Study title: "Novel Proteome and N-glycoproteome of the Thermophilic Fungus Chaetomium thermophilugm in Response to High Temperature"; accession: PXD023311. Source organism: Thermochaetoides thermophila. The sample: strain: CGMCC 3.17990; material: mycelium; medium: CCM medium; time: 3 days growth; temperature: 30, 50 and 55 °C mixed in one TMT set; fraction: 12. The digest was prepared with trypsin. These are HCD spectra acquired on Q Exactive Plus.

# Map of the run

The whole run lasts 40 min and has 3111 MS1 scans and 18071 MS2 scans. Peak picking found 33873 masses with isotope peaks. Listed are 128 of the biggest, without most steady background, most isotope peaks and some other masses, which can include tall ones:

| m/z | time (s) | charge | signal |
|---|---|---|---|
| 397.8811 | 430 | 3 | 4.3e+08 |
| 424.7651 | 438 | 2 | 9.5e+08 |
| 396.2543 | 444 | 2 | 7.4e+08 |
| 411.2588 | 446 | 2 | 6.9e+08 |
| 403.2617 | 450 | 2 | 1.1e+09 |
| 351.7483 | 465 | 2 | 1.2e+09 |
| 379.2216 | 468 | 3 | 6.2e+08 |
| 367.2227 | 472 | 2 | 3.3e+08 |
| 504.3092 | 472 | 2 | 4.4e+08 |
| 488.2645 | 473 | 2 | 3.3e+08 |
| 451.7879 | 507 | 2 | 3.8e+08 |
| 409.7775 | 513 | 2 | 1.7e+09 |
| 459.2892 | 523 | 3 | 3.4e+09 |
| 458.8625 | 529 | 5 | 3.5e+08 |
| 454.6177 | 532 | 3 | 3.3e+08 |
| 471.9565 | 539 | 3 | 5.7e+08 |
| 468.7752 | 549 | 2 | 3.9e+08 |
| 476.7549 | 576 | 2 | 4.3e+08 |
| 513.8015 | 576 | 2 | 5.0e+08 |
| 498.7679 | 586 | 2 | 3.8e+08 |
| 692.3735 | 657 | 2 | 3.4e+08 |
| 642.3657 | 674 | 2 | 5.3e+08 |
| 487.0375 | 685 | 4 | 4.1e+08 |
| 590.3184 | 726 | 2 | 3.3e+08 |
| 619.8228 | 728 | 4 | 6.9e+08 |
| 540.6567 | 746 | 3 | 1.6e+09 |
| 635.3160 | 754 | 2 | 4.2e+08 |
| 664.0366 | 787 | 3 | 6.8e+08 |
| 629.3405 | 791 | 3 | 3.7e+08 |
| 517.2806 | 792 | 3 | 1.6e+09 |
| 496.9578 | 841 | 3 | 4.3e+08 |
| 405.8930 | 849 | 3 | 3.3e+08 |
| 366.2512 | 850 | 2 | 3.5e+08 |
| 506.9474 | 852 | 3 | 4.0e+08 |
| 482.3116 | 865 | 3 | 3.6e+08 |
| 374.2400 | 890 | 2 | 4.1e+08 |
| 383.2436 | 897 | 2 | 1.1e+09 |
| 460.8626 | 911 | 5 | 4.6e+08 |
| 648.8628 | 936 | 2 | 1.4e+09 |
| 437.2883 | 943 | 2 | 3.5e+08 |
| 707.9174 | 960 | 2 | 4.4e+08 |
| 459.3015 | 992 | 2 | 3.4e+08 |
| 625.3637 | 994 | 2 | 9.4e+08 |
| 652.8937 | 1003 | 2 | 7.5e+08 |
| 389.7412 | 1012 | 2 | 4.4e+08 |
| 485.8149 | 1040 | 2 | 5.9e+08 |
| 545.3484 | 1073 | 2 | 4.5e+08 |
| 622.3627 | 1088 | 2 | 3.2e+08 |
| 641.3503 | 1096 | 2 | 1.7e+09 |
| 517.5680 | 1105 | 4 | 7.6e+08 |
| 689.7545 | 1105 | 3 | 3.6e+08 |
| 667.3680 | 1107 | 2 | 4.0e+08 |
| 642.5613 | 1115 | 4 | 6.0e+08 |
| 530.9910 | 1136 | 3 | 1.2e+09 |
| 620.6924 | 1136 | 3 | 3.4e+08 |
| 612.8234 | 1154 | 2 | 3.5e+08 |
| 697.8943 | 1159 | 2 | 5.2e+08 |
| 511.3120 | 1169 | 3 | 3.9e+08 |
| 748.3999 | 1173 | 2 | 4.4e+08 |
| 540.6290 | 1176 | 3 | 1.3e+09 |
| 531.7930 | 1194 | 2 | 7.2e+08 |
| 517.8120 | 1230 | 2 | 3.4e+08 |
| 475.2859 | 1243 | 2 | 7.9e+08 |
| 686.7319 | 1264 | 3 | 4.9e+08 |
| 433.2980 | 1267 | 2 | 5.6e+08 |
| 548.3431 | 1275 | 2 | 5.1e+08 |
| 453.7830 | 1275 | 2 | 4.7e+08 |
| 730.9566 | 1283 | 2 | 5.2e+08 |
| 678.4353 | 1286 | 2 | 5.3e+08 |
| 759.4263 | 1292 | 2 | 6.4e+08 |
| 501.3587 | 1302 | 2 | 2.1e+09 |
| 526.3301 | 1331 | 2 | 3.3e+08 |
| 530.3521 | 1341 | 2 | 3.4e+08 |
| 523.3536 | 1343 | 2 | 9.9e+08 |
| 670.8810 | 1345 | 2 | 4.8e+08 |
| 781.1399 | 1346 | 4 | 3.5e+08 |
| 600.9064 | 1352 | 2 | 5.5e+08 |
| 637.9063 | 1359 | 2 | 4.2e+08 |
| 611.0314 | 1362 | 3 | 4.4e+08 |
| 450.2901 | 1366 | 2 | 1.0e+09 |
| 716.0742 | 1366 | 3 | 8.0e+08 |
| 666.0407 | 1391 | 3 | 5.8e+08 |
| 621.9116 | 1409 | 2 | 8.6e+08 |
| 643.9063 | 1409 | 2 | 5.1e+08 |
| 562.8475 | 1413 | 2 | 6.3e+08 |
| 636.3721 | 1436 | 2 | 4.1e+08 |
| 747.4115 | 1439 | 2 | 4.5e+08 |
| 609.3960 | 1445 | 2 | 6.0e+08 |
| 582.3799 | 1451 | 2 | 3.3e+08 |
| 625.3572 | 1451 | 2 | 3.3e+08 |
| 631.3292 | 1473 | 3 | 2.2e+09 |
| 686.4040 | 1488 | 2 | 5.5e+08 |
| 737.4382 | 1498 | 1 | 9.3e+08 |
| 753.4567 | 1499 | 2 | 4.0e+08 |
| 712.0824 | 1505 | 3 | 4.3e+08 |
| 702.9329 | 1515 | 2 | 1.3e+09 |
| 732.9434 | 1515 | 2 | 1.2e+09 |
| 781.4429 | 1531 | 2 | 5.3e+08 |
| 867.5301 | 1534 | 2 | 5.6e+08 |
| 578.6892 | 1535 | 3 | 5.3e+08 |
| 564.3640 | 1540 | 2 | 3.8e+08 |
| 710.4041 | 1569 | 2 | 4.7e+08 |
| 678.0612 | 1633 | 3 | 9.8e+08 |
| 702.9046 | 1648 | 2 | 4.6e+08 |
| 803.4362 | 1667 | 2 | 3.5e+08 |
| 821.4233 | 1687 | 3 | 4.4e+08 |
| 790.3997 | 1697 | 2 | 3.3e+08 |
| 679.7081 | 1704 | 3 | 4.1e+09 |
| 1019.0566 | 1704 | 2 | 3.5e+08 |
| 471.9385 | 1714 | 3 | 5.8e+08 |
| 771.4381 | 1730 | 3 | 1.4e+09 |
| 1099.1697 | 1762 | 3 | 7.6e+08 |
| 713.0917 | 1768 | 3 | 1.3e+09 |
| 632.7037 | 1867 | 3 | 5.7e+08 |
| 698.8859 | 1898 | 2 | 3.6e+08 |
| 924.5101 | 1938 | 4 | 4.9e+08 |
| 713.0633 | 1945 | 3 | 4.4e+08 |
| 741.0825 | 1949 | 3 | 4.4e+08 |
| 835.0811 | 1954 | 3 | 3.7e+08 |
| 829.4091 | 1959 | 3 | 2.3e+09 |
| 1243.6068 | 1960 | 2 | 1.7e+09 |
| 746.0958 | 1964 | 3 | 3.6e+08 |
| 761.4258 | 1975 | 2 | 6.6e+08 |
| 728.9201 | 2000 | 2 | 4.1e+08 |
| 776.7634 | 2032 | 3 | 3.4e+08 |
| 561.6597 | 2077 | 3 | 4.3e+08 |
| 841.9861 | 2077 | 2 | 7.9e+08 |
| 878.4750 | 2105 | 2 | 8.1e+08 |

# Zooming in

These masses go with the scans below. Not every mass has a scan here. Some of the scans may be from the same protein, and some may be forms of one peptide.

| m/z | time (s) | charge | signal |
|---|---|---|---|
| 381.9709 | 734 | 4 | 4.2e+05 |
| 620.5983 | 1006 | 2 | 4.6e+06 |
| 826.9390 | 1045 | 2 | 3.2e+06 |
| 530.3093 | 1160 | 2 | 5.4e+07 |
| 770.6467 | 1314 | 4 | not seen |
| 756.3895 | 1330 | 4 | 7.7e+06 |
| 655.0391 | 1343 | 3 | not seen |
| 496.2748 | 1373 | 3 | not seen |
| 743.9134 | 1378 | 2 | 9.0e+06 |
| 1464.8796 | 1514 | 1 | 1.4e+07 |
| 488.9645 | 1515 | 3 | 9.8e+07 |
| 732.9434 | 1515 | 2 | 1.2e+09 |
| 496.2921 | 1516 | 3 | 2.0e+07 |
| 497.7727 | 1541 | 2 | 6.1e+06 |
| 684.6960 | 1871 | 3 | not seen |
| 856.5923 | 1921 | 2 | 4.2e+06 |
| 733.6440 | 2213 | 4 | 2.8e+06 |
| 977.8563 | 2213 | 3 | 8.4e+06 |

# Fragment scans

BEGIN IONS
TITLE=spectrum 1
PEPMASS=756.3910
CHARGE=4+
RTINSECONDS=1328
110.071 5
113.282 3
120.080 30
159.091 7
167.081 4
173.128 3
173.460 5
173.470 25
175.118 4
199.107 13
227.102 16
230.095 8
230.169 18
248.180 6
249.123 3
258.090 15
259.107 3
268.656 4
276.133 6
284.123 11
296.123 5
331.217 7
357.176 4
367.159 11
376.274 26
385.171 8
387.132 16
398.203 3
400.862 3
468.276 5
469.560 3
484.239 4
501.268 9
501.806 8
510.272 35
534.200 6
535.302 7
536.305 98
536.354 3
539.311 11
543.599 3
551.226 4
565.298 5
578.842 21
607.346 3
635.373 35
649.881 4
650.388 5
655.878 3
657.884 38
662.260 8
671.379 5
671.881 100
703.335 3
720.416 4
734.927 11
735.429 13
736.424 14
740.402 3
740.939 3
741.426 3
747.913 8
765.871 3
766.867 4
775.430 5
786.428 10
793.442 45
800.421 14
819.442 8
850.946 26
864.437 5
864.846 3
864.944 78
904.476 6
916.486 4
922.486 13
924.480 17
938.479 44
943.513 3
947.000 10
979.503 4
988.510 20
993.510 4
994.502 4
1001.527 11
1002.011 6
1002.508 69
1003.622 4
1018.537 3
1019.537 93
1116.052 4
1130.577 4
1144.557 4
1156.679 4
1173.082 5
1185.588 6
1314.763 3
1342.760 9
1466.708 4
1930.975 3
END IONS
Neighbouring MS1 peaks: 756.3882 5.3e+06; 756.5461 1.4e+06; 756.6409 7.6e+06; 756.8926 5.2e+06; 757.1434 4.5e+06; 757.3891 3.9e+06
Labelled peaks: H immonium 110.071, F immonium 120.080, W immonium 159.091, int PE-28 199.107, int PE 227.102, int PC[Carbamidomethyl]-28 230.095, whole tag 230.169, int PC[Carbamidomethyl] 258.090, y_2^2+ 268.656, int FQ 276.133, int PEG 284.123, b_1 331.217, y_1 376.274, int PEGT 385.171, int PC[Carbamidomethyl]E 387.132, b_2 468.276, int PEGTV 484.239, y_7-18^2+ 501.268, b_7^2+ 501.806, y_7^2+ 510.272, int PC[Carbamidomethyl]EF 534.200, y_2 536.305, b_3 539.311, y_8-18^2+ 565.298, b_9^2+ 578.842, y_3 635.373, int PC[Carbamidomethyl]EFQ 662.260, b_10^2+ 671.881, y_4 736.424, y_5 793.442, b_12^2+ 800.421, b_13^2+ 864.944, y_6-18 904.476, y_6 922.486, b_14^2+ 938.479, b_15-18^2+ 993.510, y_7-18 1001.527, b_15^2+ 1002.508, y_7 1019.537, y_17^2+ 1116.052, y_8-17 1130.577, b_9 1156.679, b_19-18^2+ 1185.588, a_10 1314.763, b_10 1342.760
Proposed sequence: [TMT6plex]-THAPRPLPGWPC[Carbamidomethyl]EFQPEGTVC[Carbamidomethyl]K[TMT6plex] (prob. 99%)
Protein: Probable alpha/beta-glucosidase agdC (CTHT_0050770, G0SD45, Chaetomium thermophilum)

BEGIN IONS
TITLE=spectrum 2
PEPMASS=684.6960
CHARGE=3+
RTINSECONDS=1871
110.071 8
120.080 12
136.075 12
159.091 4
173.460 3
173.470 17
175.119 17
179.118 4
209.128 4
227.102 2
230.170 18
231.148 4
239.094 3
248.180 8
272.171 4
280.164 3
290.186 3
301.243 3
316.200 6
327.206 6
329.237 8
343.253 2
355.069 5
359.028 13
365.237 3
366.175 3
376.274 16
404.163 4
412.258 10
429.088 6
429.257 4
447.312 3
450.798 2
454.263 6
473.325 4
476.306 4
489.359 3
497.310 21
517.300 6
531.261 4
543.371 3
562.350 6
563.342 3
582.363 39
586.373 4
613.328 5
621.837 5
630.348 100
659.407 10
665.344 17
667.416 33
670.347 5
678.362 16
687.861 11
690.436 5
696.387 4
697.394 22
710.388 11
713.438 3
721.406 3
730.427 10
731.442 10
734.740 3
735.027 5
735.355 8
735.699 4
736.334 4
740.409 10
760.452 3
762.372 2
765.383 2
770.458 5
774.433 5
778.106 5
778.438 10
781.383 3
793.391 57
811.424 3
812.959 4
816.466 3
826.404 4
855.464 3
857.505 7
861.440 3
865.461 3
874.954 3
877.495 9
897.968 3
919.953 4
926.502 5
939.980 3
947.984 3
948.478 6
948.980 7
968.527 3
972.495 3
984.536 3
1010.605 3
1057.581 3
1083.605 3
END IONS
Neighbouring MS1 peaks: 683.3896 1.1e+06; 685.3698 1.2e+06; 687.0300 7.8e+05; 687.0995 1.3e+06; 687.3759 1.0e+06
Labelled peaks: F immonium 120.080, y_1 175.119, whole tag 230.170, a_1 301.243, b_1 329.237, b_2 476.306, y_8^2+ 517.300, b_3 563.342, y_10-17^2+ 621.837, y_10^2+ 630.348, b_4 678.362, y_11^2+ 687.861, y_6 730.427, b_5 793.391, b_12^2+ 826.404, y_7 877.495
Proposed sequence: [TMT6plex]-VFSN[Deamidated]DPERFPMTLLR (prob. 99%)
Protein: Probable alpha/beta-glucosidase agdC (CTHT_0050770, G0SD45, Chaetomium thermophilum)

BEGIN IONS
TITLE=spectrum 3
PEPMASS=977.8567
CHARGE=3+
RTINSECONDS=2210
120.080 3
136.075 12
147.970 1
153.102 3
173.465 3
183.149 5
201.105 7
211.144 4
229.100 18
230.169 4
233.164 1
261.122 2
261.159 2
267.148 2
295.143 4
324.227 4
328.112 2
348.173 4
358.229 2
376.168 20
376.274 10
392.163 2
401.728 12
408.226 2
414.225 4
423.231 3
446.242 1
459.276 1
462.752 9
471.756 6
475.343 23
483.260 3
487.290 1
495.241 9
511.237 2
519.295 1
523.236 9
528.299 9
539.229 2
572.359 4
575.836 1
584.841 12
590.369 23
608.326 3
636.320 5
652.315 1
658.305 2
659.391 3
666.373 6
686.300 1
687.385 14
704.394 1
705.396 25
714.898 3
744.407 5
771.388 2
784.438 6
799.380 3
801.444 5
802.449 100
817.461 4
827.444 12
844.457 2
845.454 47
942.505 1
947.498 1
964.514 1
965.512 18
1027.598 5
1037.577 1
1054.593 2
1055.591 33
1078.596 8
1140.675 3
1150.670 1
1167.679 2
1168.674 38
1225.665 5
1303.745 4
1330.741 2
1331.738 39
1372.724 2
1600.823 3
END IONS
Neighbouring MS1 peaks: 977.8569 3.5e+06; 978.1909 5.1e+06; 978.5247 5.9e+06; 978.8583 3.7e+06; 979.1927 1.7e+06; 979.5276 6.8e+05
Labelled peaks: F immonium 120.080, Y immonium 136.075, int PI-28 183.149, int PM-28 201.105, int PI 211.144, int PM 229.100, whole tag 230.169, int FL-28 233.164, int YP 261.122, int FL 261.159, int FF-28 267.148, int FF 295.143, int PIL 324.227, int PN[Deamidated]D 328.112, b_1 358.229, int PMF 376.168, y_1 376.274, int YPM 392.163, y_5^2+ 401.728, int FFL 408.226, b_2 459.276, y_2 475.343, y_6^2+ 483.260, int PILY 487.290, int PMFF 523.236, int YPMF 539.229, b_3 572.359, y_3 590.369, int PMFFL 636.320, a_4 659.391, b_4 687.385, y_4 705.396, b_5 744.407, y_5-18 784.438, int PMFFLY 799.380, y_5 802.449, a_6 817.461, b_6-18 827.444, b_6 845.454, b_7 942.505, y_6-18 947.498, y_6 965.512, a_8 1027.598, b_8-18 1037.577, b_8 1055.591, y_7 1078.596, a_9 1140.675, b_9-18 1150.670, b_9 1168.674, y_8 1225.665, a_10 1303.745, b_10 1331.738, y_9 1372.724, y_11 1600.823
Proposed sequence: [TMT6plex]-QTLDGTPILYPMFFLYPN[Deamidated]DVK[TMT6plex] (prob. 99%)
Protein: Probable alpha/beta-glucosidase agdC (CTHT_0050770, G0SD45, Chaetomium thermophilum)

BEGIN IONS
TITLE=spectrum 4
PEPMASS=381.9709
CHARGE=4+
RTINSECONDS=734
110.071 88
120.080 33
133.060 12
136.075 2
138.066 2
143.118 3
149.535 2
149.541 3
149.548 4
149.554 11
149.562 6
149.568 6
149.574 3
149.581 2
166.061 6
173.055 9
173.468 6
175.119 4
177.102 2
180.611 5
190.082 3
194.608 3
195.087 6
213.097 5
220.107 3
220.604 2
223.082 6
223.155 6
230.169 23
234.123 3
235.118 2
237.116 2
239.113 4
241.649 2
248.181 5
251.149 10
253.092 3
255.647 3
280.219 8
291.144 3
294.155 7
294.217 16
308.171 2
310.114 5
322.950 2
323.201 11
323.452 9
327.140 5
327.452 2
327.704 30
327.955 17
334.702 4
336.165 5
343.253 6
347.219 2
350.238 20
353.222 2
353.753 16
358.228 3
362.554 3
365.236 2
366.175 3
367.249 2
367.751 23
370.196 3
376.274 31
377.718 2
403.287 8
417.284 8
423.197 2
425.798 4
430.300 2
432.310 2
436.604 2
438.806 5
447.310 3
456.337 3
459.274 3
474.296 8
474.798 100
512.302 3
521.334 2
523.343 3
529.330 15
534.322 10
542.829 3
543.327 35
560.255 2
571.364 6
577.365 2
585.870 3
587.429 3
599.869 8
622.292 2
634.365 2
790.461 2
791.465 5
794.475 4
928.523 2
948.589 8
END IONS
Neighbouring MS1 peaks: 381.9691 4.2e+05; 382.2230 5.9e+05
Labelled peaks: H immonium 110.071, F immonium 120.080, y_1 133.060, y_2-17 173.055, y_2 190.082, int HG 195.087, int HL-28 223.155, whole tag 230.169, int HL 251.149, int DH 253.092, b_1^2+ 294.217, int LHG 308.171, y_3-17 310.114, y_3 327.140, b_5^3+ 362.554, int DHL 366.175, b_2^2+ 367.751, p-17^4+ 377.718, b_3^2+ 417.284, y_4-17 423.197, b_4^2+ 474.798, b_5-18^2+ 534.322, b_5^2+ 543.327, y_5-17 560.255, b_1 587.429, b_6^2+ 599.869, b_4 948.589
Proposed sequence: [TMT6plex]-K[TMT6plex]FVDHLHGN (prob. 99%)
Protein: Probable alpha/beta-glucosidase agdC (CTHT_0050770, G0SD45, Chaetomium thermophilum)

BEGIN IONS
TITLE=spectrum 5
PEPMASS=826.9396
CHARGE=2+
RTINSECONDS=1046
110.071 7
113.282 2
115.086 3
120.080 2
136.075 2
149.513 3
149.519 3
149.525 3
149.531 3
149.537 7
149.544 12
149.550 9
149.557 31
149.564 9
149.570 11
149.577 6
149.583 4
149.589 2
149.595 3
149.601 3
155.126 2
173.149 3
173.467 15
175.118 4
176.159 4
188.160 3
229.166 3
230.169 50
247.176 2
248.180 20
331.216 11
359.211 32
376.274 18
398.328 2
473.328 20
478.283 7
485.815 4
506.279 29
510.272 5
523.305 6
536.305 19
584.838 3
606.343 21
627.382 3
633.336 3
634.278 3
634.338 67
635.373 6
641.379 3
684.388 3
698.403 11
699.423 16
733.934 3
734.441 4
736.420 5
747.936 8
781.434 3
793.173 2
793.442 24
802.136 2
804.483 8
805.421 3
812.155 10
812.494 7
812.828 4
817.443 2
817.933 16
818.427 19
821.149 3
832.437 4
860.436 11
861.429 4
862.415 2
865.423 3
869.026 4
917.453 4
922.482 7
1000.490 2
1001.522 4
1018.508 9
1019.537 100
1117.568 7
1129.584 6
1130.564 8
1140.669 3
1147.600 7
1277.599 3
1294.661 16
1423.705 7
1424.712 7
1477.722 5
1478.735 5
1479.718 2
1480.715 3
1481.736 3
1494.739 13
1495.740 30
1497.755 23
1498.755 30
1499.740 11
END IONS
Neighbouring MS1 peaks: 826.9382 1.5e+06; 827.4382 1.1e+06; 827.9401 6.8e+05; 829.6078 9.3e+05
Relative to scan 1, this peptide measures about 1369.67 Da lighter. Shared peaks include that scan's y_1, y_2, y_3, y_4, y_5, y_6, y_7 and y_7^2+.
Labelled peaks: F immonium 120.080, whole tag 230.169, a_1 331.216, b_1 359.211, y_1 376.274, a_2 478.283, b_2 506.279, y_7^2+ 510.272, y_2 536.305, a_3 606.343, b_3 634.338, y_3 635.373, y_4 736.420, y_5 793.442, p-18^2+ 817.933, p-17^2+ 818.427, a_5 832.437, b_5 860.436, b_6 917.453, y_6 922.482, b_7-18 1000.490, y_7-18 1001.522, b_7 1018.508, y_7 1019.537, b_8 1117.568, y_8-18 1129.584, y_8-17 1130.564, y_8 1147.600, b_9 1277.599, y_9 1294.661
Proposed sequence: [TMT6plex]-EFQPEGTVC[Carbamidomethyl]K[TMT6plex] (prob. 99%)
Protein: Probable alpha/beta-glucosidase agdC (CTHT_0050770, G0SD45, Chaetomium thermophilum)

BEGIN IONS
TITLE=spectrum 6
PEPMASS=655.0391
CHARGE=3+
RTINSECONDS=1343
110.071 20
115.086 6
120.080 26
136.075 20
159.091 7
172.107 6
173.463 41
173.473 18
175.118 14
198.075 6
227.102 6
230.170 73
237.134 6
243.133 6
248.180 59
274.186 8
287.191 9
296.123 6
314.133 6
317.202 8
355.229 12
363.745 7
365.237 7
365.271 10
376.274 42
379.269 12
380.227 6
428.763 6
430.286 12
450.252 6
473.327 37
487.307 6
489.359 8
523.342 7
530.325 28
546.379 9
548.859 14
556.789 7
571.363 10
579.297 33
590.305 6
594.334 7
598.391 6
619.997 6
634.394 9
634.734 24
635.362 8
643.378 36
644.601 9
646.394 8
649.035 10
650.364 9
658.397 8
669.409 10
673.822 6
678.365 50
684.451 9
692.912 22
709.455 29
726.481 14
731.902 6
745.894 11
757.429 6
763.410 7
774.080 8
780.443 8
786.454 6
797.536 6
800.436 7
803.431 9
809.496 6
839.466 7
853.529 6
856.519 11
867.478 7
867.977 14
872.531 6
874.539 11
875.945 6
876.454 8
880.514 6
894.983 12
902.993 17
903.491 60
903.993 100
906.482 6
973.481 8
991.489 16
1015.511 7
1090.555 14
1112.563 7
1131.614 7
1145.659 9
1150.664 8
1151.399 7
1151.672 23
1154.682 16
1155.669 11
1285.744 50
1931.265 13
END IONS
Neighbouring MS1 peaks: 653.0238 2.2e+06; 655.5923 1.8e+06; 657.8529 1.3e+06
Labelled peaks: F immonium 120.080, Y immonium 136.075, whole tag 230.170, b_1 287.191, int PES-18 296.123, int PES 314.133, y_4-17^2+ 355.229, y_4^2+ 363.745, y_1 376.274, y_5-17^2+ 428.763, b_2 450.252, y_2 473.327, y_7^2+ 530.325, b_3 579.297, y_9^2+ 643.378, p-18^3+ 649.035, b_4 678.365, y_10^2+ 692.912, y_4-17 709.455, y_4 726.481, b_11^2+ 745.894, y_11^2+ 757.429, y_5-17 856.519, b_7-18 973.481, b_7 991.489, b_8 1090.555, y_9 1285.744
Proposed sequence: [TMT6plex]-GYQ[Deamidated]VPESVFPRPK[TMT6plex] (prob. 99%)
Protein: Probable alpha/beta-glucosidase agdC (CTHT_0050770, G0SD45, Chaetomium thermophilum)

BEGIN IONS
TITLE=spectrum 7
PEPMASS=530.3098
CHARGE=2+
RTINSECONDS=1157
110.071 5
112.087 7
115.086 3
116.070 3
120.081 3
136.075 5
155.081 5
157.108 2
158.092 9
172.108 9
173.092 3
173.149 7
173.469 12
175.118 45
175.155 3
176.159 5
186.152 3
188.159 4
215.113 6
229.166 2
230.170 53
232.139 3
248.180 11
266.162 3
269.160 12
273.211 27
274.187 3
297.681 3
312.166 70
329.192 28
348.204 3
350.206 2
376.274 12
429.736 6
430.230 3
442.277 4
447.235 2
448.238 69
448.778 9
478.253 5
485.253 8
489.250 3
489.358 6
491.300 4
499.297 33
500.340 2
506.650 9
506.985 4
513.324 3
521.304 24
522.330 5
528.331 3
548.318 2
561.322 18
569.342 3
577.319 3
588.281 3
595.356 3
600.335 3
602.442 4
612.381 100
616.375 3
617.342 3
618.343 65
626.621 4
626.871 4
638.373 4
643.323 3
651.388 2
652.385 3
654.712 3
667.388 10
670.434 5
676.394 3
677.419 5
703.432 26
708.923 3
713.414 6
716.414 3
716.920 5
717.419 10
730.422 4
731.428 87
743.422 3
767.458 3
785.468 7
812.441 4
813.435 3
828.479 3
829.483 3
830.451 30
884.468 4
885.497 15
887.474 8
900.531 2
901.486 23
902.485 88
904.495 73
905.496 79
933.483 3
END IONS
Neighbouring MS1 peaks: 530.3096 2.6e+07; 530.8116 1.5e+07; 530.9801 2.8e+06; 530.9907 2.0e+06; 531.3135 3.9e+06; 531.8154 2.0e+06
Labelled peaks: R-17 immonium 112.087, int PG 155.081, y_1-18 157.108, y_1-17 158.092, y_1 175.118, y_2-17 215.113, whole tag 230.170, y_2 232.139, y_3-17 312.166, y_3 329.192, y_4 442.277, b_1 448.238, y_5 499.297, p-18^2+ 521.304, b_2 561.322, y_6-17 595.356, b_3-18 600.335, y_6 612.381, b_3 618.343, a_4 703.432, b_4-18 713.414, b_4 731.428, b_5 828.479, b_6 885.497
Proposed sequence: [TMT6plex]-W[Dioxidation]LGLPGR (prob. 90%)
Protein: Probable alpha/beta-glucosidase agdC (CTHT_0050770, G0SD45, Chaetomium thermophilum)

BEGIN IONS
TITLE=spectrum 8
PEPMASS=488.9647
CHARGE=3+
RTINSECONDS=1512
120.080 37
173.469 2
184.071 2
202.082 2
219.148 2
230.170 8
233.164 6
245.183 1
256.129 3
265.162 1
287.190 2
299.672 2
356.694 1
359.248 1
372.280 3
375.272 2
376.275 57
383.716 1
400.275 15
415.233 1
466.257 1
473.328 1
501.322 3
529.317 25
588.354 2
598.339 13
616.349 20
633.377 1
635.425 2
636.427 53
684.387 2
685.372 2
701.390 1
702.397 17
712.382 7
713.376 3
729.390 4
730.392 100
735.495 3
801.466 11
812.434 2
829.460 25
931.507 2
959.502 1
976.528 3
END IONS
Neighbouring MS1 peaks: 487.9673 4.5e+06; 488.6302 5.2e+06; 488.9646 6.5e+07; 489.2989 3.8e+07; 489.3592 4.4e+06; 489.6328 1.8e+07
Labelled peaks: F immonium 120.080, int SN-18 184.071, int SN 202.082, whole tag 230.170, y_2^2+ 245.183, b_1 287.190, y_1-17 359.248, a_2 372.280, y_1 376.275, b_2 400.275, a_3 501.322, b_3 529.317, a_4 588.354, b_4-18 598.339, b_4 616.349, y_3 636.427, a_5 702.397, b_5-18 712.382, b_5 730.392, y_4 735.495, a_6 801.466, b_6-17 812.434, b_6 829.460, b_7-17 959.502, b_7 976.528
Proposed sequence: [TMT6plex]-GIESNVFLK[TMT6plex] (prob. 99%)
Protein: Probable alpha/beta-glucosidase agdC (CTHT_0050770, G0SD45, Chaetomium thermophilum)

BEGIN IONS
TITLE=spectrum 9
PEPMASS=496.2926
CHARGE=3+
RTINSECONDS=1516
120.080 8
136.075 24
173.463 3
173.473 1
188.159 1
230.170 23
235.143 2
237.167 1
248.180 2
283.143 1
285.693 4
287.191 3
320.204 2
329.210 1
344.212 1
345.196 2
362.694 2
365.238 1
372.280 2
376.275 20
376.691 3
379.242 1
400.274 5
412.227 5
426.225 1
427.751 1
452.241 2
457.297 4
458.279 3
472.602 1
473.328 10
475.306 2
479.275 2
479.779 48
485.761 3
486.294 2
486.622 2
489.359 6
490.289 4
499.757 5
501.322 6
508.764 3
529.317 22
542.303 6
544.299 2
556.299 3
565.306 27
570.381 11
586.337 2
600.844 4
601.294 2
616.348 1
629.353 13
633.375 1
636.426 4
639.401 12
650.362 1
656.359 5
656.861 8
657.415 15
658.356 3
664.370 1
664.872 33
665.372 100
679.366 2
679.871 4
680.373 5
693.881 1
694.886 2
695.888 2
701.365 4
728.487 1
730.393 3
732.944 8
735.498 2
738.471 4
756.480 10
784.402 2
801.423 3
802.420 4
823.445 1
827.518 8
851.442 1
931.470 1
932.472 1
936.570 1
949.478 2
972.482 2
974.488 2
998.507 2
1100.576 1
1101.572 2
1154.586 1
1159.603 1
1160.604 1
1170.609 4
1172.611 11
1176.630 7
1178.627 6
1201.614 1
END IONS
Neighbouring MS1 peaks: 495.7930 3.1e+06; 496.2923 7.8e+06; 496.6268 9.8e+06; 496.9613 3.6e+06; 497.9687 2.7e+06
Labelled peaks: -
Proposed sequence: not identified

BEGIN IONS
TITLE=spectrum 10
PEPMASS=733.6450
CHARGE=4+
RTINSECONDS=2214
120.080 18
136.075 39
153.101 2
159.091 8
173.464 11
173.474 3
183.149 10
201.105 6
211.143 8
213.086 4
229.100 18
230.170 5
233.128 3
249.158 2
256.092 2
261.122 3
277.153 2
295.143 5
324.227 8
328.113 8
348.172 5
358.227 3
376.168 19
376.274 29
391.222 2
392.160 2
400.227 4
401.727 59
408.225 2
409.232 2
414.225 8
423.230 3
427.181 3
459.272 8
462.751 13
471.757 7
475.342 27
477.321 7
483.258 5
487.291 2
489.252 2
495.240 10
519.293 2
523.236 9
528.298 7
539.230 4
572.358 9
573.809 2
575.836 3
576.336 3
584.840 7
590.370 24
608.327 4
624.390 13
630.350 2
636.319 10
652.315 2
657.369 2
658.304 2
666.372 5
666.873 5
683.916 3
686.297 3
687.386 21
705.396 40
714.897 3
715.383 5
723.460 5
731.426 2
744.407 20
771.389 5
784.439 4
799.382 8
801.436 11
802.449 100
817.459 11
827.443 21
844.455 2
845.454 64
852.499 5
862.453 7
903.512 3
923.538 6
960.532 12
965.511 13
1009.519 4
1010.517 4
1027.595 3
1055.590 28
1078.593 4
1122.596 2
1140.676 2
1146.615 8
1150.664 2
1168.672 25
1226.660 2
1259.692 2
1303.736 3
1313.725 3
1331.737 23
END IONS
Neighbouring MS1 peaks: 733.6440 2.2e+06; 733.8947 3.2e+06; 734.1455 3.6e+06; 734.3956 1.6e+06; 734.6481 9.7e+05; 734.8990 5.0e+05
The same neutral mass as scan 3, in a different charge state and at about the same time. The peaks in common include scan 3's y_2, y_3, y_4, y_5, y_5^2+, y_6, y_6^2+ and y_7.
Labelled peaks: F immonium 120.080, Y immonium 136.075, int PI-28 183.149, int PM-28 201.105, int PI 211.143, int PN[Deamidated] 213.086, int PM 229.100, whole tag 230.170, int YP-28 233.128, int LY-28 249.158, int YP 261.122, int LY 277.153, int FF 295.143, int PIL 324.227, int PN[Deamidated]D 328.113, b_1 358.227, int PMF 376.168, y_1 376.274, int YPM 392.160, y_5^2+ 401.727, int FFL 408.225, int PN[Deamidated]DV 427.181, b_2 459.272, y_2 475.342, y_6^2+ 483.258, int PILY 487.291, int PMFF 523.236, int YPMF 539.230, b_3 572.358, y_3 590.370, int PMFFL 636.319, b_4 687.386, y_4 705.396, int PILYPM 715.383, b_5 744.407, y_5-18 784.439, int PMFFLY 799.382, y_5 802.449, a_6 817.459, b_6-18 827.443, b_6 845.454, y_6 965.511, a_8 1027.595, b_8 1055.590, y_7 1078.593, a_9 1140.676, b_9-18 1150.664, b_9 1168.672, a_10 1303.736, b_10-18 1313.725, b_10 1331.737
Proposed sequence: [TMT6plex]-QTLDGTPILYPMFFLYPN[Deamidated]DVK[TMT6plex] (prob. 99%)
Protein: Probable alpha/beta-glucosidase agdC (CTHT_0050770, G0SD45, Chaetomium thermophilum)

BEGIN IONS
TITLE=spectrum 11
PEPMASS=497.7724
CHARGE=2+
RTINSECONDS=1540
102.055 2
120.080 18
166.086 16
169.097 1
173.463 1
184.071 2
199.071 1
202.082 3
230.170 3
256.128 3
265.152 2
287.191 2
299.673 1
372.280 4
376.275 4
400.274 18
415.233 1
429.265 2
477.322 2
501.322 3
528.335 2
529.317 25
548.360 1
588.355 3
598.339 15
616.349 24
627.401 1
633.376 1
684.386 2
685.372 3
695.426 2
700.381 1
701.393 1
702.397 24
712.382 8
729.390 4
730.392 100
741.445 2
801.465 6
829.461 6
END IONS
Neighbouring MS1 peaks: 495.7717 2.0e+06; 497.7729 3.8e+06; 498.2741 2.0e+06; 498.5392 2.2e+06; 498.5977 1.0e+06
Against scan 8, this peptide measures about 470.34 Da lighter. Shared peaks include that scan's b_1, b_2, b_3, b_4, b_5 and b_6. Moved by the same mass: scan 8's y_3 to 166.086 (y_1 here), y_4 to 265.152 (y_2 here).
Labelled peaks: E immonium 102.055, F immonium 120.080, y_1 166.086, int SN-18 184.071, int SN 202.082, whole tag 230.170, y_2 265.152, b_1 287.191, a_2 372.280, b_2 400.274, a_3 501.322, b_3 529.317, a_4 588.355, b_4-18 598.339, b_4 616.349, a_5 702.397, b_5-18 712.382, b_5 730.392, a_6 801.465, b_6 829.461
Proposed sequence: [TMT6plex]-GIESNVF (prob. 99%)
Protein: Probable alpha/beta-glucosidase agdC (CTHT_0050770, G0SD45, Chaetomium thermophilum)

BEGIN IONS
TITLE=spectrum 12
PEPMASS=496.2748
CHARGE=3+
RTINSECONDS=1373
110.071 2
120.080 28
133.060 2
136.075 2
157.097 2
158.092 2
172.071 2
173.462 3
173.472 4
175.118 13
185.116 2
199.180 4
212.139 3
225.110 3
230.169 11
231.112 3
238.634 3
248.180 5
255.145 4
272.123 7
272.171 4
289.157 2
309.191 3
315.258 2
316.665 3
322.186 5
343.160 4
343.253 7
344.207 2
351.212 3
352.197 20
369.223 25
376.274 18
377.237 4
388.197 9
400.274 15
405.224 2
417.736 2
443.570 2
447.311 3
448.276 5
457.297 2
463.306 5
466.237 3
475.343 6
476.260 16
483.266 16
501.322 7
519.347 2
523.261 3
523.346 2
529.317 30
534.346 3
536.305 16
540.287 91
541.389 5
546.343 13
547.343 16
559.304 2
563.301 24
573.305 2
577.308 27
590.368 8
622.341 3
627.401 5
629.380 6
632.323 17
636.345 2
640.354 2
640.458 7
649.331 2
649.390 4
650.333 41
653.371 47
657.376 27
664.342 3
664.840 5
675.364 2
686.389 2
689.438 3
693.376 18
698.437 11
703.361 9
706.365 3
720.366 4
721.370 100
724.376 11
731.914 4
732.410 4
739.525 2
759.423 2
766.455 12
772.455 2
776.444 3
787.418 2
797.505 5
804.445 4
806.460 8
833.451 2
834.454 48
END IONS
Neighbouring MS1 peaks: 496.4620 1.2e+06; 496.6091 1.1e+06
Labelled peaks: F immonium 120.080, y_1-17 158.092, int GN 172.071, y_1 175.118, y_3^2+ 185.116, whole tag 230.169, y_2-17 255.145, y_2 272.171, y_3-18 351.212, y_3-17 352.197, y_3 369.223, b_1 377.237, b_2 448.276, y_4-17 466.237, y_4 483.266, y_5-17 523.261, y_5 540.287, b_3 563.301, a_4 622.341, b_4-18 632.323, y_6-17 636.345, b_4 650.333, y_6 653.371, a_5 693.376, b_5-18 703.361, b_5 721.370, y_7 766.455, a_6 806.460, b_6 834.454
Proposed sequence: [TMT6plex]-FADSALIGNPPR (prob. 90%)
Protein: Dipeptidase (CTHT_0029230, G0S835, Chaetomium thermophilum)

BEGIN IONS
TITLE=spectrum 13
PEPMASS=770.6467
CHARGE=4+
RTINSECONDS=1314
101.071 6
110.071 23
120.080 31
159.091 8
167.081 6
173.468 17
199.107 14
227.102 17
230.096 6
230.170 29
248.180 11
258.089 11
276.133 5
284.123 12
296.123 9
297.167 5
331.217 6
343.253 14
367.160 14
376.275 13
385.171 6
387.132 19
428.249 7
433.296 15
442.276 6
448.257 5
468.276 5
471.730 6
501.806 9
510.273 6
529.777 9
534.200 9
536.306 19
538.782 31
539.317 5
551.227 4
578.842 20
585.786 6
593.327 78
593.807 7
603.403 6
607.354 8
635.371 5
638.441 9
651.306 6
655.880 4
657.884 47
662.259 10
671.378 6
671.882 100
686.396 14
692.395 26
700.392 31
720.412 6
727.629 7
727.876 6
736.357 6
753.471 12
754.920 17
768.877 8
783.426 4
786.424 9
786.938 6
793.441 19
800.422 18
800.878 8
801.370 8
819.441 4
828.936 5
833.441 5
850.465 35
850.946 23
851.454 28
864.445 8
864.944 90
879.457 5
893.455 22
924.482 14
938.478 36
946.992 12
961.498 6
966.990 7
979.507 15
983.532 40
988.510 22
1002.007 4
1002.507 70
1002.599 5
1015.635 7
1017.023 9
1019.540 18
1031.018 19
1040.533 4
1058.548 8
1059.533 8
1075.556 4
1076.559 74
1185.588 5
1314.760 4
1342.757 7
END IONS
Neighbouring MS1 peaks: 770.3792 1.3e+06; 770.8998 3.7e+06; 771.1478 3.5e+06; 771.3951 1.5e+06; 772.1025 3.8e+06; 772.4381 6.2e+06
Labelled peaks: Q immonium 101.071, H immonium 110.071, F immonium 120.080, W immonium 159.091, int PC[Carbamidomethyl]-28 230.096, whole tag 230.170, int PC[Carbamidomethyl] 258.089, int FQ 276.133, int PE[Carbamidomethyl] 284.123, b_1 331.217, y_1 376.275, int PC[Carbamidomethyl]E 387.132, b_10^3+ 448.257, b_2 468.276, b_7^2+ 501.806, y_7-18^2+ 529.777, int PC[Carbamidomethyl]EF 534.200, y_2 536.306, y_7^2+ 538.782, b_3 539.317, b_9^2+ 578.842, y_8-18^2+ 593.807, y_3 635.371, int PC[Carbamidomethyl]EFQ 662.259, b_10^2+ 671.882, b_11^2+ 720.412, y_5 793.441, b_12^2+ 800.422, b_13^2+ 864.944, b_14^2+ 938.478, y_6-18 961.498, y_6 979.507, b_15^2+ 1002.507, b_7 1002.599, y_7-18 1058.548, y_7-17 1059.533, y_7 1076.559, a_10 1314.760, b_10 1342.757
Proposed sequence: [TMT6plex]-THAPRPLPGWPC[Carbamidomethyl]EFQPE[Carbamidomethyl]GTVC[Carbamidomethyl]K[TMT6plex] (prob. 40%)
Protein: Probable alpha/beta-glucosidase agdC (CTHT_0050770, G0SD45, Chaetomium thermophilum), if the peptide is right

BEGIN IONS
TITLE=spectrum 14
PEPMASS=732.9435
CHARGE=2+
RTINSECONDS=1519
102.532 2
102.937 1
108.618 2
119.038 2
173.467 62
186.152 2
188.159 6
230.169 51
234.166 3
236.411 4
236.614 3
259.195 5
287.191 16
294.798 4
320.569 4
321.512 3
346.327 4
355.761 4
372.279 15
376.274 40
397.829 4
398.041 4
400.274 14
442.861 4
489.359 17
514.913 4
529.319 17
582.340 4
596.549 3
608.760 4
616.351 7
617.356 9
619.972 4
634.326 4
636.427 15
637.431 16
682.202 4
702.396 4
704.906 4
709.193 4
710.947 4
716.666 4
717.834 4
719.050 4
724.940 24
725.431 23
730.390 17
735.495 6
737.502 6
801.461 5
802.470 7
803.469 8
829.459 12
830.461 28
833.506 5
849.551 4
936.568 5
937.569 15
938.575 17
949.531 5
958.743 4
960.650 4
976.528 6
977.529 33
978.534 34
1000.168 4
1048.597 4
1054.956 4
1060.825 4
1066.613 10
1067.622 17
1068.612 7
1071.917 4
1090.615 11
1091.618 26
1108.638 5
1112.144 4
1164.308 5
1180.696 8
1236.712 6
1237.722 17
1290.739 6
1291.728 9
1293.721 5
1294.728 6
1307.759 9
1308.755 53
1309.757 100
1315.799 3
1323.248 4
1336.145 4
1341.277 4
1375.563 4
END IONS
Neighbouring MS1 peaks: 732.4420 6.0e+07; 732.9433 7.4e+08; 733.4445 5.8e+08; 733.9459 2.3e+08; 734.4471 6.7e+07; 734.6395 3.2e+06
The same neutral mass as scan 8, at another charge and at about the same time. Recurring here: that scan's b_3, b_4, b_5, b_6, b_7, y_1, y_3 and y_4.
Labelled peaks: whole tag 230.169, a_1 259.195, b_1 287.191, a_2 372.279, y_1 376.274, b_2 400.274, y_2 489.359, b_3 529.319, b_4 616.351, y_3 636.427, a_5 702.396, b_5 730.390, y_4 735.495, a_6 801.461, b_6 829.459, y_6 936.568, b_7 976.528
Proposed sequence: [TMT6plex]-GIESNVFLK[TMT6plex] (prob. 99%)
Protein: Probable alpha/beta-glucosidase agdC (CTHT_0050770, G0SD45, Chaetomium thermophilum)

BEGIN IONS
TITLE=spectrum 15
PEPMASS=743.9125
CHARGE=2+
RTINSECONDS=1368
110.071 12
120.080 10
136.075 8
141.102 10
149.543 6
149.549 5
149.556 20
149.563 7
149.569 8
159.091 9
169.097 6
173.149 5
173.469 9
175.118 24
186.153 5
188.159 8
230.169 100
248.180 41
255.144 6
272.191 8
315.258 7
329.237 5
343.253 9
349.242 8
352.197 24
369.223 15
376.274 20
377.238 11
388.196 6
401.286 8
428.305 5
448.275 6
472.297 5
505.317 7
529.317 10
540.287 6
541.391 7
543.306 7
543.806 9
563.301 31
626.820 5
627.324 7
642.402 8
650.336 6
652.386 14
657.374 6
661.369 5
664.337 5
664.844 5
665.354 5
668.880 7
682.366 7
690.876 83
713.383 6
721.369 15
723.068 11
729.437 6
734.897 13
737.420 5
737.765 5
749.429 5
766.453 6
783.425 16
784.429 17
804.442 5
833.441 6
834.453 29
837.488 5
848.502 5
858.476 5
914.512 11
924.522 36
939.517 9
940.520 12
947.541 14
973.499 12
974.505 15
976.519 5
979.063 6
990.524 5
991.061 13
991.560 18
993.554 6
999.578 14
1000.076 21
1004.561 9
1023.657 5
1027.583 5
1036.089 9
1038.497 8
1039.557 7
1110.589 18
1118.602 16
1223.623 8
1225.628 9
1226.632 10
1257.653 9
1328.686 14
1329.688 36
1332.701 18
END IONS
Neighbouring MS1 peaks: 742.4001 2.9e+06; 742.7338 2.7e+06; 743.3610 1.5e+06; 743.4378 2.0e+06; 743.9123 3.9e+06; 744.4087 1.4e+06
The same neutral mass as scan 12, in a different charge state and at about the same time. The peaks in common include scan 12's b_3, b_4, b_5, b_6, y_1, y_3, y_5 and y_7.
Labelled peaks: F immonium 120.080, y_1 175.118, whole tag 230.169, y_2-17 255.144, a_1 349.242, y_3-17 352.197, y_3 369.223, b_1 377.238, b_2 448.275, y_5 540.287, b_3 563.301, b_4 650.336, b_5 721.369, y_7-17 749.429, y_7 766.453, b_6 834.453, y_8 837.488, y_9 924.522, b_7 947.541, b_8 1004.561, y_10 1039.557, y_11 1110.589, b_9 1118.602
Proposed sequence: [TMT6plex]-FADSALIGNPPR (prob. 99%)
Protein: Dipeptidase (CTHT_0029230, G0S835, Chaetomium thermophilum)

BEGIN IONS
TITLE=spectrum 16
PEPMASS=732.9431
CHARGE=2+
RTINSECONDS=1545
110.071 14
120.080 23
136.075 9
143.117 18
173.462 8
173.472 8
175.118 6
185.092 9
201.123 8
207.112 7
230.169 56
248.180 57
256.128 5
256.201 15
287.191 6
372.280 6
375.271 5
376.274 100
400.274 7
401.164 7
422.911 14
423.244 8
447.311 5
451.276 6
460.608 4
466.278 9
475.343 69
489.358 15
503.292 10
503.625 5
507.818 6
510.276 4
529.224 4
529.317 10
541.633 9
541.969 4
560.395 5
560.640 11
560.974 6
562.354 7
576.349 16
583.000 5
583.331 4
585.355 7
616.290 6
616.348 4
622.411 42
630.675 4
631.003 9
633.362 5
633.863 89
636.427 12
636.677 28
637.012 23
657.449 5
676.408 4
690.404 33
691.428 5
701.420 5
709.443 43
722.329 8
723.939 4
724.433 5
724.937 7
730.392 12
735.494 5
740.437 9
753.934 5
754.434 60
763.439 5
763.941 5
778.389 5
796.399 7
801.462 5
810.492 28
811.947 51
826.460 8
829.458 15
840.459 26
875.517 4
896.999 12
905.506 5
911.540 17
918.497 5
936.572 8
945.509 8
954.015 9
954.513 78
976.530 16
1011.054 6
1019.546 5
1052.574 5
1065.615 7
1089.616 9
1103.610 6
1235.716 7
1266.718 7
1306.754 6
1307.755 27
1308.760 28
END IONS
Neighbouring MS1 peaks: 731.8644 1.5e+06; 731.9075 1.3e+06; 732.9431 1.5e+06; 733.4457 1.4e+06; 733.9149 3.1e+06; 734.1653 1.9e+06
The same neutral mass as scan 8, in a different charge state. Recurring here: that scan's b_3, b_4, b_5, b_6, b_7, y_1, y_3 and y_4.
Labelled peaks: F immonium 120.080, whole tag 230.169, b_1 287.191, a_2 372.280, y_1 376.274, b_2 400.274, y_2 489.358, b_3 529.317, b_4 616.348, y_3 636.427, p-18^2+ 723.939, p-17^2+ 724.433, p-17^2+ isotope 724.937, b_5 730.392, y_4 735.494, a_6 801.462, b_6 829.458, y_6 936.572, b_7 976.530, y_7 1065.615, b_8 1089.616
Proposed sequence: [TMT6plex]-GIESNVFLK[TMT6plex] (prob. 99%)
Protein: Probable alpha/beta-glucosidase agdC (CTHT_0050770, G0SD45, Chaetomium thermophilum)

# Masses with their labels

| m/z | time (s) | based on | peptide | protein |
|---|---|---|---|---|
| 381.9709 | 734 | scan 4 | [TMT6plex]-K[TMT6plex]FVDHLHGN | Probable alpha/beta-glucosidase agdC (G0SD45) |
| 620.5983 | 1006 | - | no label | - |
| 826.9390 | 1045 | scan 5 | [TMT6plex]-EFQPEGTVC[Carbamidomethyl]K[TMT6plex] | Probable alpha/beta-glucosidase agdC (G0SD45) |
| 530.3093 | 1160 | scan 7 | [TMT6plex]-W[Dioxidation]LGLPGR | Probable alpha/beta-glucosidase agdC (G0SD45) |
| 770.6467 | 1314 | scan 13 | [TMT6plex]-THAPRPLPGWPC[Carbamidomethyl]EFQPE[Carbamidomethyl]GTVC[Carbamidomethyl]K[TMT6plex] (only a guess) | Probable alpha/beta-glucosidase agdC (G0SD45), if the peptide is right |
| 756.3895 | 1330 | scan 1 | [TMT6plex]-THAPRPLPGWPC[Carbamidomethyl]EFQPEGTVC[Carbamidomethyl]K[TMT6plex] | Probable alpha/beta-glucosidase agdC (G0SD45) |
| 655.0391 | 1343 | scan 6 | [TMT6plex]-GYQ[Deamidated]VPESVFPRPK[TMT6plex] | Probable alpha/beta-glucosidase agdC (G0SD45) |
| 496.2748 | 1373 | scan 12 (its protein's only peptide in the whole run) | [TMT6plex]-FADSALIGNPPR | Dipeptidase (G0S835) (rests on one peptide) |
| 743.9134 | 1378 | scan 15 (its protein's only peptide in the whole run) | [TMT6plex]-FADSALIGNPPR | Dipeptidase (G0S835) (rests on one peptide) |
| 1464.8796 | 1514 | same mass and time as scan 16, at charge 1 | [TMT6plex]-GIESNVFLK[TMT6plex] | Probable alpha/beta-glucosidase agdC (G0SD45) |
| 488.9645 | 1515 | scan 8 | [TMT6plex]-GIESNVFLK[TMT6plex] | Probable alpha/beta-glucosidase agdC (G0SD45) |
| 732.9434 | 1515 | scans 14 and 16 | [TMT6plex]-GIESNVFLK[TMT6plex] | Probable alpha/beta-glucosidase agdC (G0SD45) |
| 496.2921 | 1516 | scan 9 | no label | - |
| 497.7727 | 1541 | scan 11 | [TMT6plex]-GIESNVF | Probable alpha/beta-glucosidase agdC (G0SD45) |
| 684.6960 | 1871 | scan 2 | [TMT6plex]-VFSN[Deamidated]DPERFPMTLLR | Probable alpha/beta-glucosidase agdC (G0SD45) |
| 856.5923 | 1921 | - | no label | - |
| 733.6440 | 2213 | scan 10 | [TMT6plex]-QTLDGTPILYPMFFLYPN[Deamidated]DVK[TMT6plex] | Probable alpha/beta-glucosidase agdC (G0SD45) |
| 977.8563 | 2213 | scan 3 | [TMT6plex]-QTLDGTPILYPMFFLYPN[Deamidated]DVK[TMT6plex] | Probable alpha/beta-glucosidase agdC (G0SD45) |

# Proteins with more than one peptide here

- Scans 1, 2, 3, 4, 5, 6, 7, 8, 10, 11, 14 and 16: 9 peptides of Probable alpha/beta-glucosidase agdC (CTHT_0050770, G0SD45, Chaetomium thermophilum). These scans cover residues 99-111, 330-353, 376-384, 468-489, 522-528 and 721-741 of its 926 residues. Scan 13 may belong here too.